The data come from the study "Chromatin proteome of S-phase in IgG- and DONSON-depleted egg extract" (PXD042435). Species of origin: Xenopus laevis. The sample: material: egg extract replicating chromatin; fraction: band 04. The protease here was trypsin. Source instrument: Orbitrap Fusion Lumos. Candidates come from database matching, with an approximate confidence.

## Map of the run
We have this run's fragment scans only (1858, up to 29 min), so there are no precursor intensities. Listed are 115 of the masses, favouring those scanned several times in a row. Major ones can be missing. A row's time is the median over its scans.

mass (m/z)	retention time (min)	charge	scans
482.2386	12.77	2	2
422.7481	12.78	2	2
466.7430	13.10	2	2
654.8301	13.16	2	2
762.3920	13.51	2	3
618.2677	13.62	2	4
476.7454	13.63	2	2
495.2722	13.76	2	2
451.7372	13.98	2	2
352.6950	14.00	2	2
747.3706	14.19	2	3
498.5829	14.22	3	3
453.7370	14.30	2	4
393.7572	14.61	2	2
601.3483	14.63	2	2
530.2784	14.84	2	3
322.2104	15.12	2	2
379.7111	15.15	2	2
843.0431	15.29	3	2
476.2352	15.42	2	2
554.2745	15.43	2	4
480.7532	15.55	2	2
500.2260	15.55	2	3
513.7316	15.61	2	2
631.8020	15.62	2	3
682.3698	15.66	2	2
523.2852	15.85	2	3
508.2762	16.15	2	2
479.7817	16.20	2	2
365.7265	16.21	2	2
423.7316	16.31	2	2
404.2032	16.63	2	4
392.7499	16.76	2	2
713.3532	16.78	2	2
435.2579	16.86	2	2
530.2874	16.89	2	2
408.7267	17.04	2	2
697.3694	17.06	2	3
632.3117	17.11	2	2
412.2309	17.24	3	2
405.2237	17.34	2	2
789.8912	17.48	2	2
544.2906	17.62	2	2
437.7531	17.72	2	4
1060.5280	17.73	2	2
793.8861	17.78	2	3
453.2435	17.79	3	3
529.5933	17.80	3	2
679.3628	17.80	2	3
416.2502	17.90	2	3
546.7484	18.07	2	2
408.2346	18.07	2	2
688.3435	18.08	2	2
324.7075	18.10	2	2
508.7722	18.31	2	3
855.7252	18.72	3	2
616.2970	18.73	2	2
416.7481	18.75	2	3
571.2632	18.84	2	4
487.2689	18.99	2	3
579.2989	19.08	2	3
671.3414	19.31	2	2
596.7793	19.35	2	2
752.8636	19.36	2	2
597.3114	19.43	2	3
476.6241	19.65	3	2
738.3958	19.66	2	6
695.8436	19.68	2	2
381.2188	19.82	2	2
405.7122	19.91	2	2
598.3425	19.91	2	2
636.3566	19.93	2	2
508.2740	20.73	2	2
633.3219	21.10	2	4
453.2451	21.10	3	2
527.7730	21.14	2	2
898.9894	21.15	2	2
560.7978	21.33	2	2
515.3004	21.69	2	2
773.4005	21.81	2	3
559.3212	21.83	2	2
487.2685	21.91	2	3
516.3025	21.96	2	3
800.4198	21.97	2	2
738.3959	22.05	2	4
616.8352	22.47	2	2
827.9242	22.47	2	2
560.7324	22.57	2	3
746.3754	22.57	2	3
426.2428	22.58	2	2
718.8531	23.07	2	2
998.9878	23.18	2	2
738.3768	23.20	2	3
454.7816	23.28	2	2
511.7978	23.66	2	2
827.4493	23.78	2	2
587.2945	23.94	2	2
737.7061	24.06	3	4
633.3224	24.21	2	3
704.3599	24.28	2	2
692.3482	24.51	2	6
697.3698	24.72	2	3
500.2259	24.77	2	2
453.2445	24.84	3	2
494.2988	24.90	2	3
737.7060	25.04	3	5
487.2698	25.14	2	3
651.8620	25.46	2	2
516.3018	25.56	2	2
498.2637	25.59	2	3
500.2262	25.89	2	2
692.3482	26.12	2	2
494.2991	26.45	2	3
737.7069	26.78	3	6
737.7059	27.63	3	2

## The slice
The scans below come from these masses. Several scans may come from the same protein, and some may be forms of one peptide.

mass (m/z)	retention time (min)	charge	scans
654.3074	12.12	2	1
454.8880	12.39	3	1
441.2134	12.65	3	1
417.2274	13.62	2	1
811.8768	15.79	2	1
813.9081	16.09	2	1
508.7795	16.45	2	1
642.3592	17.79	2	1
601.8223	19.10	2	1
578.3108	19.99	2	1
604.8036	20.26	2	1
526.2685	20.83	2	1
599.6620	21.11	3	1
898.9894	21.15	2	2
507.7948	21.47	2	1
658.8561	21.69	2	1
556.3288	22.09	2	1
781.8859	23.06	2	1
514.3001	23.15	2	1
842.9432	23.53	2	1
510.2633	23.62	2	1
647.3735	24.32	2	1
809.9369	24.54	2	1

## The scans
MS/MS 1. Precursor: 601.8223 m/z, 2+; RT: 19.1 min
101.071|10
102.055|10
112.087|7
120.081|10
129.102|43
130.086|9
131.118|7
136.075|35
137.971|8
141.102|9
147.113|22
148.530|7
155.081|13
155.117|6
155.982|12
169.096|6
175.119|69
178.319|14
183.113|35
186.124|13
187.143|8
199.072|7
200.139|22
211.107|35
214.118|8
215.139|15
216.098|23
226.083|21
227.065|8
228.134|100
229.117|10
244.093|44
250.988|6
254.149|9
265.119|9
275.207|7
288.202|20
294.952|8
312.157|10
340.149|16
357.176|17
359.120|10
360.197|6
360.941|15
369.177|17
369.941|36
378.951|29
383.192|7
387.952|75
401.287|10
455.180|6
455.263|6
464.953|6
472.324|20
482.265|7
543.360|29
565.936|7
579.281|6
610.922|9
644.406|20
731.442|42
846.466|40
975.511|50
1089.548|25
Rank 1: INEDSTAALIR
Confidence: 99%
Interpreted peaks: 175.119: y1; 288.202: y2; 401.287: y3; 472.324: y4; 543.360: y5; 644.406: y6; 731.442: y7; 846.466: y8; 975.511: y9; 1089.548: y10; 228.134: b2; 357.176: b3; 211.107: b2-NH3; 340.149: b3-NH3; 455.180: b4-NH3; 200.139: a2; 216.098: int. NE-CO; 226.083: int. NE-H2O; 244.093: int. NE; 359.120: int. NED; 102.055: immonium E; 112.087: immonium R-NH3

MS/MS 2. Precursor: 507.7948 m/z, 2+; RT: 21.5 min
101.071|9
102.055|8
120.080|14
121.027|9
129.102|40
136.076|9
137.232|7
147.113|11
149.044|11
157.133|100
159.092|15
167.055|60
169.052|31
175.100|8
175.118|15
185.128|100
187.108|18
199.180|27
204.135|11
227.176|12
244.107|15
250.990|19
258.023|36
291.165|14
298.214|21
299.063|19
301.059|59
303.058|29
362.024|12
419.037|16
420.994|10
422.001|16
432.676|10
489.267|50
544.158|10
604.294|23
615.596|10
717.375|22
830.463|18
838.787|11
Rank 1: LALLDPTSGK
Confidence: 99%
Interpreted peaks: 147.113: y1; 204.135: y2; 291.165: y3; 489.267: y5; 604.294: y6; 717.375: y7; 830.463: y8; 185.128: b2; 298.214: b3; 129.102: y1-H2O; 187.108: y2-NH3; 157.133: a2; 199.180: int. LL-CO; 227.176: int. LL

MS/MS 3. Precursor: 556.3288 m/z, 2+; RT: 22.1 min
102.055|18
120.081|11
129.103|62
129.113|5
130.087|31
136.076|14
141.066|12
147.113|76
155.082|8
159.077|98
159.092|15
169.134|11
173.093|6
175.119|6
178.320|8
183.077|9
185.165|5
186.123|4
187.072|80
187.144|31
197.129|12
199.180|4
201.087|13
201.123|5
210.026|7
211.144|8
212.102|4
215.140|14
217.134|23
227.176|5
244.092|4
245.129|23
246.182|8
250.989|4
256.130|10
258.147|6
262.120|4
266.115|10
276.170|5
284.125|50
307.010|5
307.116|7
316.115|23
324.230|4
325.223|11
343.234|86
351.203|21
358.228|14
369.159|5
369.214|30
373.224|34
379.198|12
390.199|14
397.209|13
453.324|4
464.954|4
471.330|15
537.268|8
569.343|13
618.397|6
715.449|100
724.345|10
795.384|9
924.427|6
Rank 1: (-17.03)-QATLPFKPVK
Confidence: 99%
Interpreted peaks: 147.113: y1; 246.182: y2; 343.234: y3; 471.330: y4; 618.397: y5; 715.449: y6; 358.228: y6++; 183.077: b2; 284.125: b3; 397.209: b4; 129.103: y1-H2O; 130.087: y1-NH3; 325.223: y3-H2O; 266.115: b3-H2O; 379.198: b4-H2O; 155.082: a2; 256.130: a3; 369.214: a4; 373.224: int. PFK; 569.343: int. PFKPV; 120.081: immonium F

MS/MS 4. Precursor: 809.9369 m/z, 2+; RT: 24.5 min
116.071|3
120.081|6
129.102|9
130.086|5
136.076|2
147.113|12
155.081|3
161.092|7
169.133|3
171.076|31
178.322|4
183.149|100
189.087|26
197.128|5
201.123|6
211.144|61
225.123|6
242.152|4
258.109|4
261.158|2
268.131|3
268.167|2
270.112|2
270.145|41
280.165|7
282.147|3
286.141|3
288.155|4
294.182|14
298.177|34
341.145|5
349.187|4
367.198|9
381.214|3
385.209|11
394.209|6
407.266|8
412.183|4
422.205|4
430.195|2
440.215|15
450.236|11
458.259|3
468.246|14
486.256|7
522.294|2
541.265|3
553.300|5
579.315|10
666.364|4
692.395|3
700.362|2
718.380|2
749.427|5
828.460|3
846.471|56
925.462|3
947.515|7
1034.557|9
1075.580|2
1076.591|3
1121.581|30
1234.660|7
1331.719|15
Rank 1: STVPLSSTPGLGDIFK
Confidence: 99%
Interpreted peaks: 147.113: y1; 294.182: y2; 407.266: y3; 522.294: y4; 579.315: y5; 692.395: y6; 749.427: y7; 846.471: y8; 947.515: y9; 1034.557: y10; 1121.581: y11; 1234.660: y12; 1331.719: y13; 666.364: y13++; 189.087: b2; 288.155: b3; 385.209: b4; 129.102: y1-H2O; 130.086: y1-NH3; 828.460: y8-H2O; 171.076: b2-H2O; 270.145: b3-H2O; 367.198: b4-H2O; 161.092: a2; 155.081: int. PG; 169.133: int. VP-CO; 183.149: int. PL-CO; 197.128: int. VP; 201.123: int. TV; 211.144: int. PL; 261.158: int. IF; 268.131: int. STP-H2O; 268.167: int. PGL; 280.165: int. TVP-H2O; 286.141: int. STP; 298.177: int. TVP; 440.215: int. PGLGD; 486.256: int. PLSST; 553.300: int. PGLGDI; 120.081: immonium F

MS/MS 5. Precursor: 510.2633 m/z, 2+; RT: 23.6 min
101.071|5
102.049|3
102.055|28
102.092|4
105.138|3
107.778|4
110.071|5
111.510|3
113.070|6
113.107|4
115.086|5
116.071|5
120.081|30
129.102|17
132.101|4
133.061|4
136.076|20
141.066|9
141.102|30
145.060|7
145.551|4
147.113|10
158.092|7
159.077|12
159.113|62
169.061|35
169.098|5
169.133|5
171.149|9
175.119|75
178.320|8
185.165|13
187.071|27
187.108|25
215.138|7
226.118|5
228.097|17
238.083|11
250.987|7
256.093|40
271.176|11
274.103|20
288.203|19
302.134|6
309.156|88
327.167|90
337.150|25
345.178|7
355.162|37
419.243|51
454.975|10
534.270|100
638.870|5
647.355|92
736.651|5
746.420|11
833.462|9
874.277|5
Rank 1: EGSVLDMLR
Confidence: 99%
Interpreted peaks: 175.119: y1; 288.203: y2; 419.243: y3; 534.270: y4; 647.355: y5; 746.420: y6; 833.462: y7; 187.071: b2; 274.103: b3; 158.092: y1-NH3; 271.176: y2-NH3; 169.061: b2-H2O; 256.093: b3-H2O; 355.162: b4-H2O; 102.055: a1; 159.077: a2; 145.060: int. GS; 159.113: int. SV-CO; 169.098: int. SV-H2O; 187.108: int. SV

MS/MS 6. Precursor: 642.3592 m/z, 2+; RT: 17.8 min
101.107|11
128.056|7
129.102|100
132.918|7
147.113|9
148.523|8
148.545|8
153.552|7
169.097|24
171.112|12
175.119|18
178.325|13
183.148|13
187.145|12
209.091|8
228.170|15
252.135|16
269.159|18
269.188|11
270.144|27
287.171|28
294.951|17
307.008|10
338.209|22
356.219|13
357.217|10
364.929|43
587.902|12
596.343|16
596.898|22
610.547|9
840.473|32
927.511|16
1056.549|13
Rank 1: KVESPFPPVQR
Confidence: 99%
Interpreted peaks: 175.119: y1; 596.343: y5; 840.473: y7; 927.511: y8; 1056.549: y9; 228.170: b2; 357.217: b3; 101.107: a1

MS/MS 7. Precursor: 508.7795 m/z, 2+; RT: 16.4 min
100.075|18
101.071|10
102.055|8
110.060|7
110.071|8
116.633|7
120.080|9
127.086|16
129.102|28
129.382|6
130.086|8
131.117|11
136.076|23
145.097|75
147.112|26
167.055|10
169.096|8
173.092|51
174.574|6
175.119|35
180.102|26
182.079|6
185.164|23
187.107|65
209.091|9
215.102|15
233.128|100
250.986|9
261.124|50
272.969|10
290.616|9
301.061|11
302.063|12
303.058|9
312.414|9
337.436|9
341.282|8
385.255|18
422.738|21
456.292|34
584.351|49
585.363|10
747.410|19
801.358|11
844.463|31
Rank 1: ATPYQAPLR
Confidence: 99%
Interpreted peaks: 175.119: y1; 385.255: y3; 456.292: y4; 584.351: y5; 747.410: y6; 844.463: y7; 422.738: y7++; 173.092: b2; 145.097: a2; 101.071: immonium Q; 136.076: immonium Y

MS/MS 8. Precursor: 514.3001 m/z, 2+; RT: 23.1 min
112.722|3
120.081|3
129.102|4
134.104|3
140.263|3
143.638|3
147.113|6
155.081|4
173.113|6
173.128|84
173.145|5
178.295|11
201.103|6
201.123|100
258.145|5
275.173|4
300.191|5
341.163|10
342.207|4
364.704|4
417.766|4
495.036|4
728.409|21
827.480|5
Rank 1: SIVPGWLQK
Confidence: 95%
Interpreted peaks: 147.113: y1; 275.173: y2; 728.409: y6; 364.704: y6++; 827.480: y7; 201.123: b2; 300.191: b3; 129.102: y1-H2O; 258.145: y2-NH3; 173.128: a2; 155.081: int. PG; 341.163: int. PGW

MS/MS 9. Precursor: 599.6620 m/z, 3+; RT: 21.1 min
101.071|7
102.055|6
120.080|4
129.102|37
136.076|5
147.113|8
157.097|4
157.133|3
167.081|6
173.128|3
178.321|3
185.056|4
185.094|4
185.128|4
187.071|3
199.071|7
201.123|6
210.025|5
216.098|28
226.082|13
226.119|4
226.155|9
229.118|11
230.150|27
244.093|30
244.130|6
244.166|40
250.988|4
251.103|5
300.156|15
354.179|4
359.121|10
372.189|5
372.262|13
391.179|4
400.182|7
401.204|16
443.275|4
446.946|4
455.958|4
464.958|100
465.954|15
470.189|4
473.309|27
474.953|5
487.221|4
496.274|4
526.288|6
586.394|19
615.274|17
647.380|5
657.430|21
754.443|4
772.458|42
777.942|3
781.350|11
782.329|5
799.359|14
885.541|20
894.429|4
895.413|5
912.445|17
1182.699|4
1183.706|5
Rank 1: NEDKQPSILDALTKPK
Confidence: 99%
Interpreted peaks: 147.113: y1; 244.166: y2; 372.262: y3; 473.309: y4; 586.394: y5; 657.430: y6; 772.458: y7; 885.541: y8; 443.275: y8++; 244.093: b2; 359.121: b3; 487.221: b4; 615.274: b5; 799.359: b7; 400.182: b7++; 912.445: b8; 129.102: y1-H2O; 226.155: y2-H2O; 754.443: y7-H2O; 647.380: y12-NH3++; 226.082: b2-H2O; 470.189: b4-NH3; 781.350: b7-H2O; 782.329: b7-NH3; 391.179: b7-H2O++; 894.429: b8-H2O; 895.413: b8-NH3; 216.098: a2; 157.097: int. PS-CO; 157.133: int. AL-CO; 167.081: int. PS-H2O; 173.128: int. SI-CO; 185.094: int. PS; 185.128: int. AL; 187.071: int. DA; 201.123: int. SI; 226.119: int. QP; 229.118: int. LD; 230.150: int. TK; 244.130: int. DK; 300.156: int. LDA; 372.189: int. DKQ; 401.204: int. DALT; 526.288: int. PSILD; 101.071: immonium Q; 102.055: immonium E

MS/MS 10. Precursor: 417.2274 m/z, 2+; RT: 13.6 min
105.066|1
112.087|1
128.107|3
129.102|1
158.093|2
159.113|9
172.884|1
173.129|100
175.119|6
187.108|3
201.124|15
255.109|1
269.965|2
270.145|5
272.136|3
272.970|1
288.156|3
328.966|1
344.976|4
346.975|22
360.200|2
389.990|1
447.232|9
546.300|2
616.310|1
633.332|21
Rank 1: SISVSANR
Confidence: 98%
Interpreted peaks: 175.119: y1; 360.200: y3; 447.232: y4; 546.300: y5; 633.332: y6; 201.124: b2; 288.156: b3; 158.093: y1-NH3; 272.136: y2-NH3; 616.310: y6-NH3; 270.145: b3-H2O; 173.129: a2; 159.113: int. SV-CO; 187.108: int. SV; 112.087: immonium R-NH3

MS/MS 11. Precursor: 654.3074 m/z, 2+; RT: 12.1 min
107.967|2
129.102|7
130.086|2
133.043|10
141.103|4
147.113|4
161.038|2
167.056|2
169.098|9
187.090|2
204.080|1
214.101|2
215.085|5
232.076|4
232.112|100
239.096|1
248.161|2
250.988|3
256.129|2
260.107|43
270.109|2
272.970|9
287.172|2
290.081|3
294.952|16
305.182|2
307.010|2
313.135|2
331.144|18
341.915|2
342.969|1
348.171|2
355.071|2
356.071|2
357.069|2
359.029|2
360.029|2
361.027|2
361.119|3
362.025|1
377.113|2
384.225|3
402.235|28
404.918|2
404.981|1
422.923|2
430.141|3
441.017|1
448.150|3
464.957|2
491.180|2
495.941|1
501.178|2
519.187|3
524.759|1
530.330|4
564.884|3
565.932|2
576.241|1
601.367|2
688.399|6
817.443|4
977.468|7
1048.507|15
Rank 1: C(+57.02)VAC(+57.02)ESAKPGTK
Confidence: 99%
Interpreted peaks: 147.113: y1; 248.161: y2; 305.182: y3; 402.235: y4; 530.330: y5; 601.367: y6; 688.399: y7; 817.443: y8; 977.468: y9; 1048.507: y10; 524.759: y10++; 260.107: b2; 331.144: b3; 491.180: b4; 129.102: y1-H2O; 130.086: y1-NH3; 287.172: y3-H2O; 384.225: y4-H2O; 313.135: b3-H2O; 133.043: a1; 232.112: a2; 204.080: int. AC(+57.02)-CO; 232.076: int. AC(+57.02); 256.129: int. PGT; 290.081: int. C(+57.02)E; 361.119: int. AC(+57.02)E; 377.113: int. C(+57.02)ES; 448.150: int. AC(+57.02)ES

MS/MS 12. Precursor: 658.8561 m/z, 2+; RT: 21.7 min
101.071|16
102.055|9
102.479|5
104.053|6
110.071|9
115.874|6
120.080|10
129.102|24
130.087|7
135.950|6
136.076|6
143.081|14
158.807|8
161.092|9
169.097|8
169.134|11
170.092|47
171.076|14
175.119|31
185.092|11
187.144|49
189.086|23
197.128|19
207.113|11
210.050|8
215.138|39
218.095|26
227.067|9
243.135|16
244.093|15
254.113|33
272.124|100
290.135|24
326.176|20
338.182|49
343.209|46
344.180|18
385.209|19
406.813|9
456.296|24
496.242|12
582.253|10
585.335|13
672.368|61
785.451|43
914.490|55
Rank 1: unidentified

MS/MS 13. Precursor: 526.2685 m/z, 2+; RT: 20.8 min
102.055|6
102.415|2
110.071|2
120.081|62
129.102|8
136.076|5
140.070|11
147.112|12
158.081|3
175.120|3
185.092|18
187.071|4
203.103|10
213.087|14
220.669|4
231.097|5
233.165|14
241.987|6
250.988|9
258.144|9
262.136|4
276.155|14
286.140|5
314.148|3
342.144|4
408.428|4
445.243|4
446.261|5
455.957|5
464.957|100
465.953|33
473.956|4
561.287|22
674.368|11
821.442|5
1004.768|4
Rank 1: ETFIDAVEK
Confidence: 99%
Interpreted peaks: 147.112: y1; 276.155: y2; 446.261: y4; 561.287: y5; 674.368: y6; 821.442: y7; 231.097: b2; 129.102: y1-H2O; 258.144: y2-H2O; 213.087: b2-H2O; 102.055: a1; 203.103: a2; 187.071: int. DA; 286.140: int. DAV; 120.081: immonium F

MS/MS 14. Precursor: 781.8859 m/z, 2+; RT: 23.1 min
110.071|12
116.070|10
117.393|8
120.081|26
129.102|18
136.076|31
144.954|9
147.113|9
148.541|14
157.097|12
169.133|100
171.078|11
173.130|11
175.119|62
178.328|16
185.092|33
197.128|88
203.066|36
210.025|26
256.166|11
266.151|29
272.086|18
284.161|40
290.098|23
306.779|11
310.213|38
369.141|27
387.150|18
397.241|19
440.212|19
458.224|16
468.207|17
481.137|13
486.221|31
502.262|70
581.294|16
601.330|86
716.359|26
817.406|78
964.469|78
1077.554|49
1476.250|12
Rank 1: SDSPVLFTDVPTER
Confidence: 99%
Interpreted peaks: 175.119: y1; 502.262: y4; 601.330: y5; 716.359: y6; 817.406: y7; 964.469: y8; 1077.554: y9; 203.066: b2; 290.098: b3; 387.150: b4; 486.221: b5; 272.086: b3-H2O; 369.141: b4-H2O; 468.207: b5-H2O; 581.294: b6-H2O; 458.224: a5; 157.097: int. SP-CO; 169.133: int. PV-CO; 185.092: int. SP; 197.128: int. PV; 266.151: int. SPV-H2O; 284.161: int. SPV; 310.213: int. PVL; 397.241: int. SPVL; 120.081: immonium F

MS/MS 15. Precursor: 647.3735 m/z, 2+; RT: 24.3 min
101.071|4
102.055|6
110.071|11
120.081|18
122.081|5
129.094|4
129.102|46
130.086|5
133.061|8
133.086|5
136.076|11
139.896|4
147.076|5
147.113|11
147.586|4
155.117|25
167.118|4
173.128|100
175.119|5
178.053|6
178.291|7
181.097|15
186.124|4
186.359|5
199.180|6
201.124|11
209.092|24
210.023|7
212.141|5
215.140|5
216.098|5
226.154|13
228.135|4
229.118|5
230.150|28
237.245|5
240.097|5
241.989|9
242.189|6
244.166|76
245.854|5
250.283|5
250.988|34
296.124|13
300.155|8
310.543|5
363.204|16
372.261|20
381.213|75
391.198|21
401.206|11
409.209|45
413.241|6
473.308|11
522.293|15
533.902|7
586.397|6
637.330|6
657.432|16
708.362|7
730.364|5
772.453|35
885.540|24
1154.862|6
Against scan 9, the neutral mass is about 503.23 Da lighter. Recurring here: that scan's y1, y2, y3, y4, y5, y6, y7 and y8. Moved by the same mass: scan 9's b7 to 296.124 (b3 here), b8 to 409.209 (b4 here).
Rank 1: (-17.03)-QPSILDALTKPK
Confidence: 99%
Interpreted peaks: 147.113: y1; 244.166: y2; 372.261: y3; 473.308: y4; 586.397: y5; 657.432: y6; 772.453: y7; 885.540: y8; 209.092: b2; 296.124: b3; 409.209: b4; 522.293: b5; 708.362: b7; 129.102: y1-H2O; 130.086: y1-NH3; 226.154: y2-H2O; 391.198: b4-H2O; 181.097: a2; 381.213: a4; 300.155: int. LDA; 401.206: int. DALT; 413.241: int. ILDA; 101.071: immonium Q

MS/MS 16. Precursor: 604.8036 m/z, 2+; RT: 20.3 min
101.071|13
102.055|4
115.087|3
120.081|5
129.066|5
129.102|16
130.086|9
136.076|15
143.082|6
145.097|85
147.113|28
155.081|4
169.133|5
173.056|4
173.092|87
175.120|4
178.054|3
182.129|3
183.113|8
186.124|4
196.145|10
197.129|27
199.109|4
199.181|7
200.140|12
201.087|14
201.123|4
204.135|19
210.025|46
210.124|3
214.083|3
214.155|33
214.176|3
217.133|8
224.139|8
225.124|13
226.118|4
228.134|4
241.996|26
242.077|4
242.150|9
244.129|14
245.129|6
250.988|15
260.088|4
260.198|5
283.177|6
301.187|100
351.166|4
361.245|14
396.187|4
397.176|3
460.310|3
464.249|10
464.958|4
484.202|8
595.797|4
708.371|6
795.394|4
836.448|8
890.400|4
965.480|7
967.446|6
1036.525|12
Rank 1: QLGDSPFYPGK
Confidence: 99%
Interpreted peaks: 147.113: y1; 204.135: y2; 301.187: y3; 464.249: y4; 708.371: y6; 967.446: y9; 242.150: b2; 129.102: y1-H2O; 130.086: y1-NH3; 186.124: y2-H2O; 283.177: y3-H2O; 224.139: b2-H2O; 225.124: b2-NH3; 396.187: b4-H2O; 397.176: b4-NH3; 484.202: b5-NH3; 890.400: b8-H2O; 101.071: a1; 214.155: a2; 595.797: precursor-H2O++; 242.077: int. GDS-H2O; 260.088: int. GDS; 120.081: immonium F; 136.076: immonium Y

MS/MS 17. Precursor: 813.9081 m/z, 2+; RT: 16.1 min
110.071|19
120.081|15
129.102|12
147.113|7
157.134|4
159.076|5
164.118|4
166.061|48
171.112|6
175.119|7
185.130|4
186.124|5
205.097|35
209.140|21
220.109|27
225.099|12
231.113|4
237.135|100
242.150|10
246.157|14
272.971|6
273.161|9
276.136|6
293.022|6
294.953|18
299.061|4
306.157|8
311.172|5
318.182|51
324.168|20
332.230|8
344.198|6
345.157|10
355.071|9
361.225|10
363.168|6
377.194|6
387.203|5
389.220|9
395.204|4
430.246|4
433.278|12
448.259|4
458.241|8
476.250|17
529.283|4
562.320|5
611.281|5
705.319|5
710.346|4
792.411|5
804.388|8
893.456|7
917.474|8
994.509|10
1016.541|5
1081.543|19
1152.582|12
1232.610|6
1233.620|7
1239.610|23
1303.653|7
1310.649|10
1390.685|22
Rank 1: VHSASEVIVNDTEAR
Confidence: 99%
Interpreted peaks: 175.119: y1; 246.157: y2; 476.250: y4; 705.319: y6; 804.388: y7; 917.474: y8; 1016.541: y9; 1232.610: y11; 1303.653: y12; 1390.685: y13; 237.135: b2; 324.168: b3; 395.204: b4; 611.281: b6; 710.346: b7; 458.241: y4-H2O; 306.157: b3-H2O; 377.194: b4-H2O; 209.140: a2; 110.071: immonium H; 1233.620: y11 iso1

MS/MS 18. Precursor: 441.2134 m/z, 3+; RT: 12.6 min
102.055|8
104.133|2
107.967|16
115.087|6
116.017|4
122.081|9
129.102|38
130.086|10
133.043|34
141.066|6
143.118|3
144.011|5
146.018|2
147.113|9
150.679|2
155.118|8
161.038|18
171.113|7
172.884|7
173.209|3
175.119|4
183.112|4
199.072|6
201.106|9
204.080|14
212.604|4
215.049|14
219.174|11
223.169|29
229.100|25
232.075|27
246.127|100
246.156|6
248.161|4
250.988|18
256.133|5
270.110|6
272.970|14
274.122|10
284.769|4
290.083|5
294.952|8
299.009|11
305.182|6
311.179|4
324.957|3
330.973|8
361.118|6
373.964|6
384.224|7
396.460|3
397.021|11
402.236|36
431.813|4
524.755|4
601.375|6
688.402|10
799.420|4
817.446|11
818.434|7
Rank 1: C(+57.02)IAC(+57.02)ESAKPGTK
Confidence: 90%
Alternative assignments: C(+57.02)LAC(+57.02)ESAKPGTK [10%]
The sequence fits with Ile and with Leu.
Interpreted peaks for the leading candidate: 147.113: y1; 248.161: y2; 305.182: y3; 402.236: y4; 601.375: y6; 688.402: y7; 817.446: y8; 524.755: y10++; 274.122: b2; 129.102: y1-H2O; 130.086: y1-NH3; 384.224: y4-H2O; 799.420: y8-H2O; 133.043: a1; 246.127: a2; 361.118: int. AC(+57.02)E; 102.055: immonium E

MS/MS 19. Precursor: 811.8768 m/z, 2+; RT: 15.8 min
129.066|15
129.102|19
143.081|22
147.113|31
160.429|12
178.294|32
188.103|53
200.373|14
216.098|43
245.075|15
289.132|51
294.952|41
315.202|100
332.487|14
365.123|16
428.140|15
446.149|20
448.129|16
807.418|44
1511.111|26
Rank 1: NTDDEQLGFC(+57.02)KPAK
Confidence: 90%
Interpreted peaks: 147.113: y1; 315.202: y3; 807.418: y7; 216.098: b2; 446.149: b4; 129.102: y1-H2O; 428.140: b4-H2O; 188.103: a2; 245.075: int. DE; 289.132: int. C(+57.02)K

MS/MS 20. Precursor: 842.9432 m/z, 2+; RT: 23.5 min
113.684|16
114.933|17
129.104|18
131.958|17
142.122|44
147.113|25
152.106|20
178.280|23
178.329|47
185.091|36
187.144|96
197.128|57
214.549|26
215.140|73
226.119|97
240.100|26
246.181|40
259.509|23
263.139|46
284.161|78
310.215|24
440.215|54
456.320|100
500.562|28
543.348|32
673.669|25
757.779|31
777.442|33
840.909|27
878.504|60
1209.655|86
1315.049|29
Rank 1: LTSSSPSFTFSSPIVK
Confidence: 99%
Interpreted peaks: 147.113: y1; 246.181: y2; 456.320: y4; 543.348: y5; 777.442: y7; 878.504: y8; 1209.655: y11; 215.140: b2; 129.104: y1-H2O; 197.128: b2-H2O; 284.161: b3-H2O; 187.144: a2; 185.091: int. SP; 310.215: int. PIV

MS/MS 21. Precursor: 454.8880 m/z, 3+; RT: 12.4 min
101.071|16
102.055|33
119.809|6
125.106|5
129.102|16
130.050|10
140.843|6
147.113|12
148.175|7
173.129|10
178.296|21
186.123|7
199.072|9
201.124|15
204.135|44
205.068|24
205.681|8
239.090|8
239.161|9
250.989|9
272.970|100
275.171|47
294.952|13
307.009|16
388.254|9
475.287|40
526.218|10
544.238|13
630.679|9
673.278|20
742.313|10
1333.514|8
Rank 1: EREEESQSLAGK
Confidence: 99%
Interpreted peaks: 147.113: y1; 204.135: y2; 275.171: y3; 388.254: y4; 475.287: y5; 544.238: b4; 673.278: b5; 129.102: y1-H2O; 186.123: y2-H2O; 102.055: a1; 173.129: int. SL-CO; 201.124: int. SL; 101.071: immonium Q

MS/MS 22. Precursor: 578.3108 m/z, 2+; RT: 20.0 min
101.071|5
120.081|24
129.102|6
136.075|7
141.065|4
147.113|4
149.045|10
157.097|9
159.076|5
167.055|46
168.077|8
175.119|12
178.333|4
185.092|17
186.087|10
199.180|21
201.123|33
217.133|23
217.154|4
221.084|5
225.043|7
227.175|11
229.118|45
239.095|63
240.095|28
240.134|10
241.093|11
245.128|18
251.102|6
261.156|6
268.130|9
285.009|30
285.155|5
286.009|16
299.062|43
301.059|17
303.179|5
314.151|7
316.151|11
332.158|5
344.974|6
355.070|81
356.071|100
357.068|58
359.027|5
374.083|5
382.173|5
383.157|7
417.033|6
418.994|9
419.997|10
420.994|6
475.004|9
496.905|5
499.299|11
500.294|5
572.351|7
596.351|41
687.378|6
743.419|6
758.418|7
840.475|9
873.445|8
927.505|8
Relative to scan 6, the neutral mass is about 128.10 Da lighter. Shared peaks include that scan's y1, y5, y7 and y8. Moved by the same mass: scan 6's b3 to 229.118 (b2 here).
Rank 1: VESPFPPVQR
Confidence: 99%
Interpreted peaks: 175.119: y1; 303.179: y2; 499.299: y4; 596.351: y5; 743.419: y6; 840.475: y7; 927.505: y8; 229.118: b2; 316.151: b3; 201.123: a2; 101.071: immonium Q; 120.081: immonium F

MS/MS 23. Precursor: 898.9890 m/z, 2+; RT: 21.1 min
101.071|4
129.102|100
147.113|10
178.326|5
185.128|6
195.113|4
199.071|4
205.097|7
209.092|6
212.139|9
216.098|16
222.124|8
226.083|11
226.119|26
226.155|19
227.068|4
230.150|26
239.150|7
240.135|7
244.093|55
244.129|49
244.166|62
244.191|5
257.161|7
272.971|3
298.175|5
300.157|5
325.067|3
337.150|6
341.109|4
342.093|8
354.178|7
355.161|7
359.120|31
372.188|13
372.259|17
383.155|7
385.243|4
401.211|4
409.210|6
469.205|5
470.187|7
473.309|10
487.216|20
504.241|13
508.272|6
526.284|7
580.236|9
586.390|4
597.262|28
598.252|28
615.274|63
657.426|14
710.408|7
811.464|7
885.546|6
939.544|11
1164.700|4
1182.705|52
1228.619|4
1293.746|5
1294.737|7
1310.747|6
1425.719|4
The same neutral mass as scan 9, at another charge and at about the same time. The peaks in common include scan 9's b5, y1, y2, y3, y4, y5, y6 and y8.
Rank 1: NEDKQPSILDALTKPK
Confidence: 99%
Interpreted peaks: 147.113: y1; 244.166: y2; 372.259: y3; 473.309: y4; 586.390: y5; 657.426: y6; 885.546: y8; 1182.705: y11; 1310.747: y12; 244.093: b2; 359.120: b3; 487.216: b4; 615.274: b5; 1425.719: b13; 129.102: y1-H2O; 226.155: y2-H2O; 1164.700: y11-H2O; 1293.746: y12-NH3; 226.083: b2-H2O; 227.068: b2-NH3; 341.109: b3-H2O; 342.093: b3-NH3; 469.205: b4-H2O; 470.187: b4-NH3; 597.262: b5-H2O; 598.252: b5-NH3; 216.098: a2; 185.128: int. AL; 212.139: int. TK-H2O; 226.119: int. QP; 230.150: int. TK; 244.129: int. DK; 257.161: int. KQ; 298.175: int. PSI; 300.157: int. LDA; 372.188: int. DKQ; 526.284: int. PSILD; 101.071: immonium Q

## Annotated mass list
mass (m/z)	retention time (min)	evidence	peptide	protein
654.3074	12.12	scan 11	C(+57.02)VAC(+57.02)ESAKPGTK	a variant or close relative of nup153
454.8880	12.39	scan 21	EREEESQSLAGK	top2a.L
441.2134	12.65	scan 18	C(+57.02)IAC(+57.02)ESAKPGTK	nup153
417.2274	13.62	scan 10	SISVSANR	nup153
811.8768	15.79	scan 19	NTDDEQLGFC(+57.02)KPAK	nup153
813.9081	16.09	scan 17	VHSASEVIVNDTEAR	nup153
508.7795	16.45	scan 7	ATPYQAPLR	nup153
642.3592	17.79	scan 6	KVESPFPPVQR	nup153
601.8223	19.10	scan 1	INEDSTAALIR	kif14l.L
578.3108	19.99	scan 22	VESPFPPVQR	nup153
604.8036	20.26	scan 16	QLGDSPFYPGK	nup153
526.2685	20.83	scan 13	ETFIDAVEK	kif14l.L
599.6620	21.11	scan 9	NEDKQPSILDALTKPK	top2a.L
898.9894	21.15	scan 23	NEDKQPSILDALTKPK	top2a.L
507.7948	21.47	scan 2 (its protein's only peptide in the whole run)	LALLDPTSGK	brwd3.L (rests on one peptide)
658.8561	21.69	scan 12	unlabelled	-
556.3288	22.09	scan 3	(-17.03)-QATLPFKPVK	top2a.L
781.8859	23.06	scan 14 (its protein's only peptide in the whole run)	SDSPVLFTDVPTER	protein-serine/threonine phosphatase (A0A974HXE9) (rests on one peptide)
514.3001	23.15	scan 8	SIVPGWLQK	nup153
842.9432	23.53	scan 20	LTSSSPSFTFSSPIVK	nup153
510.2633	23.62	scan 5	EGSVLDMLR	nup153
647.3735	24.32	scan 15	(-17.03)-QPSILDALTKPK	top2a.L
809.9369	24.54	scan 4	STVPLSSTPGLGDIFK	nup153

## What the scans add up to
- Scans 1 and 13: 2 peptides of Kinesin-like protein KIF14 (kif14l.L, A0A8J0THU8). These scans cover residues 631-641 and 1289-1297 of its 1540 residues.
- Scans 3, 9, 15, 21 and 23: 4 peptides of DNA topoisomerase 2 (top2a.L, Q6INT0). These scans cover residues 1175-1186, 1289-1298 and 1461-1476 of its 1579 residues.
- Scans 4, 5, 6, 7, 8, 10, 11, 16, 17, 18, 19, 20 and 22: 13 peptides of Nuclear pore complex protein Nup153 (nup153, Q640Z6) or of its close relatives.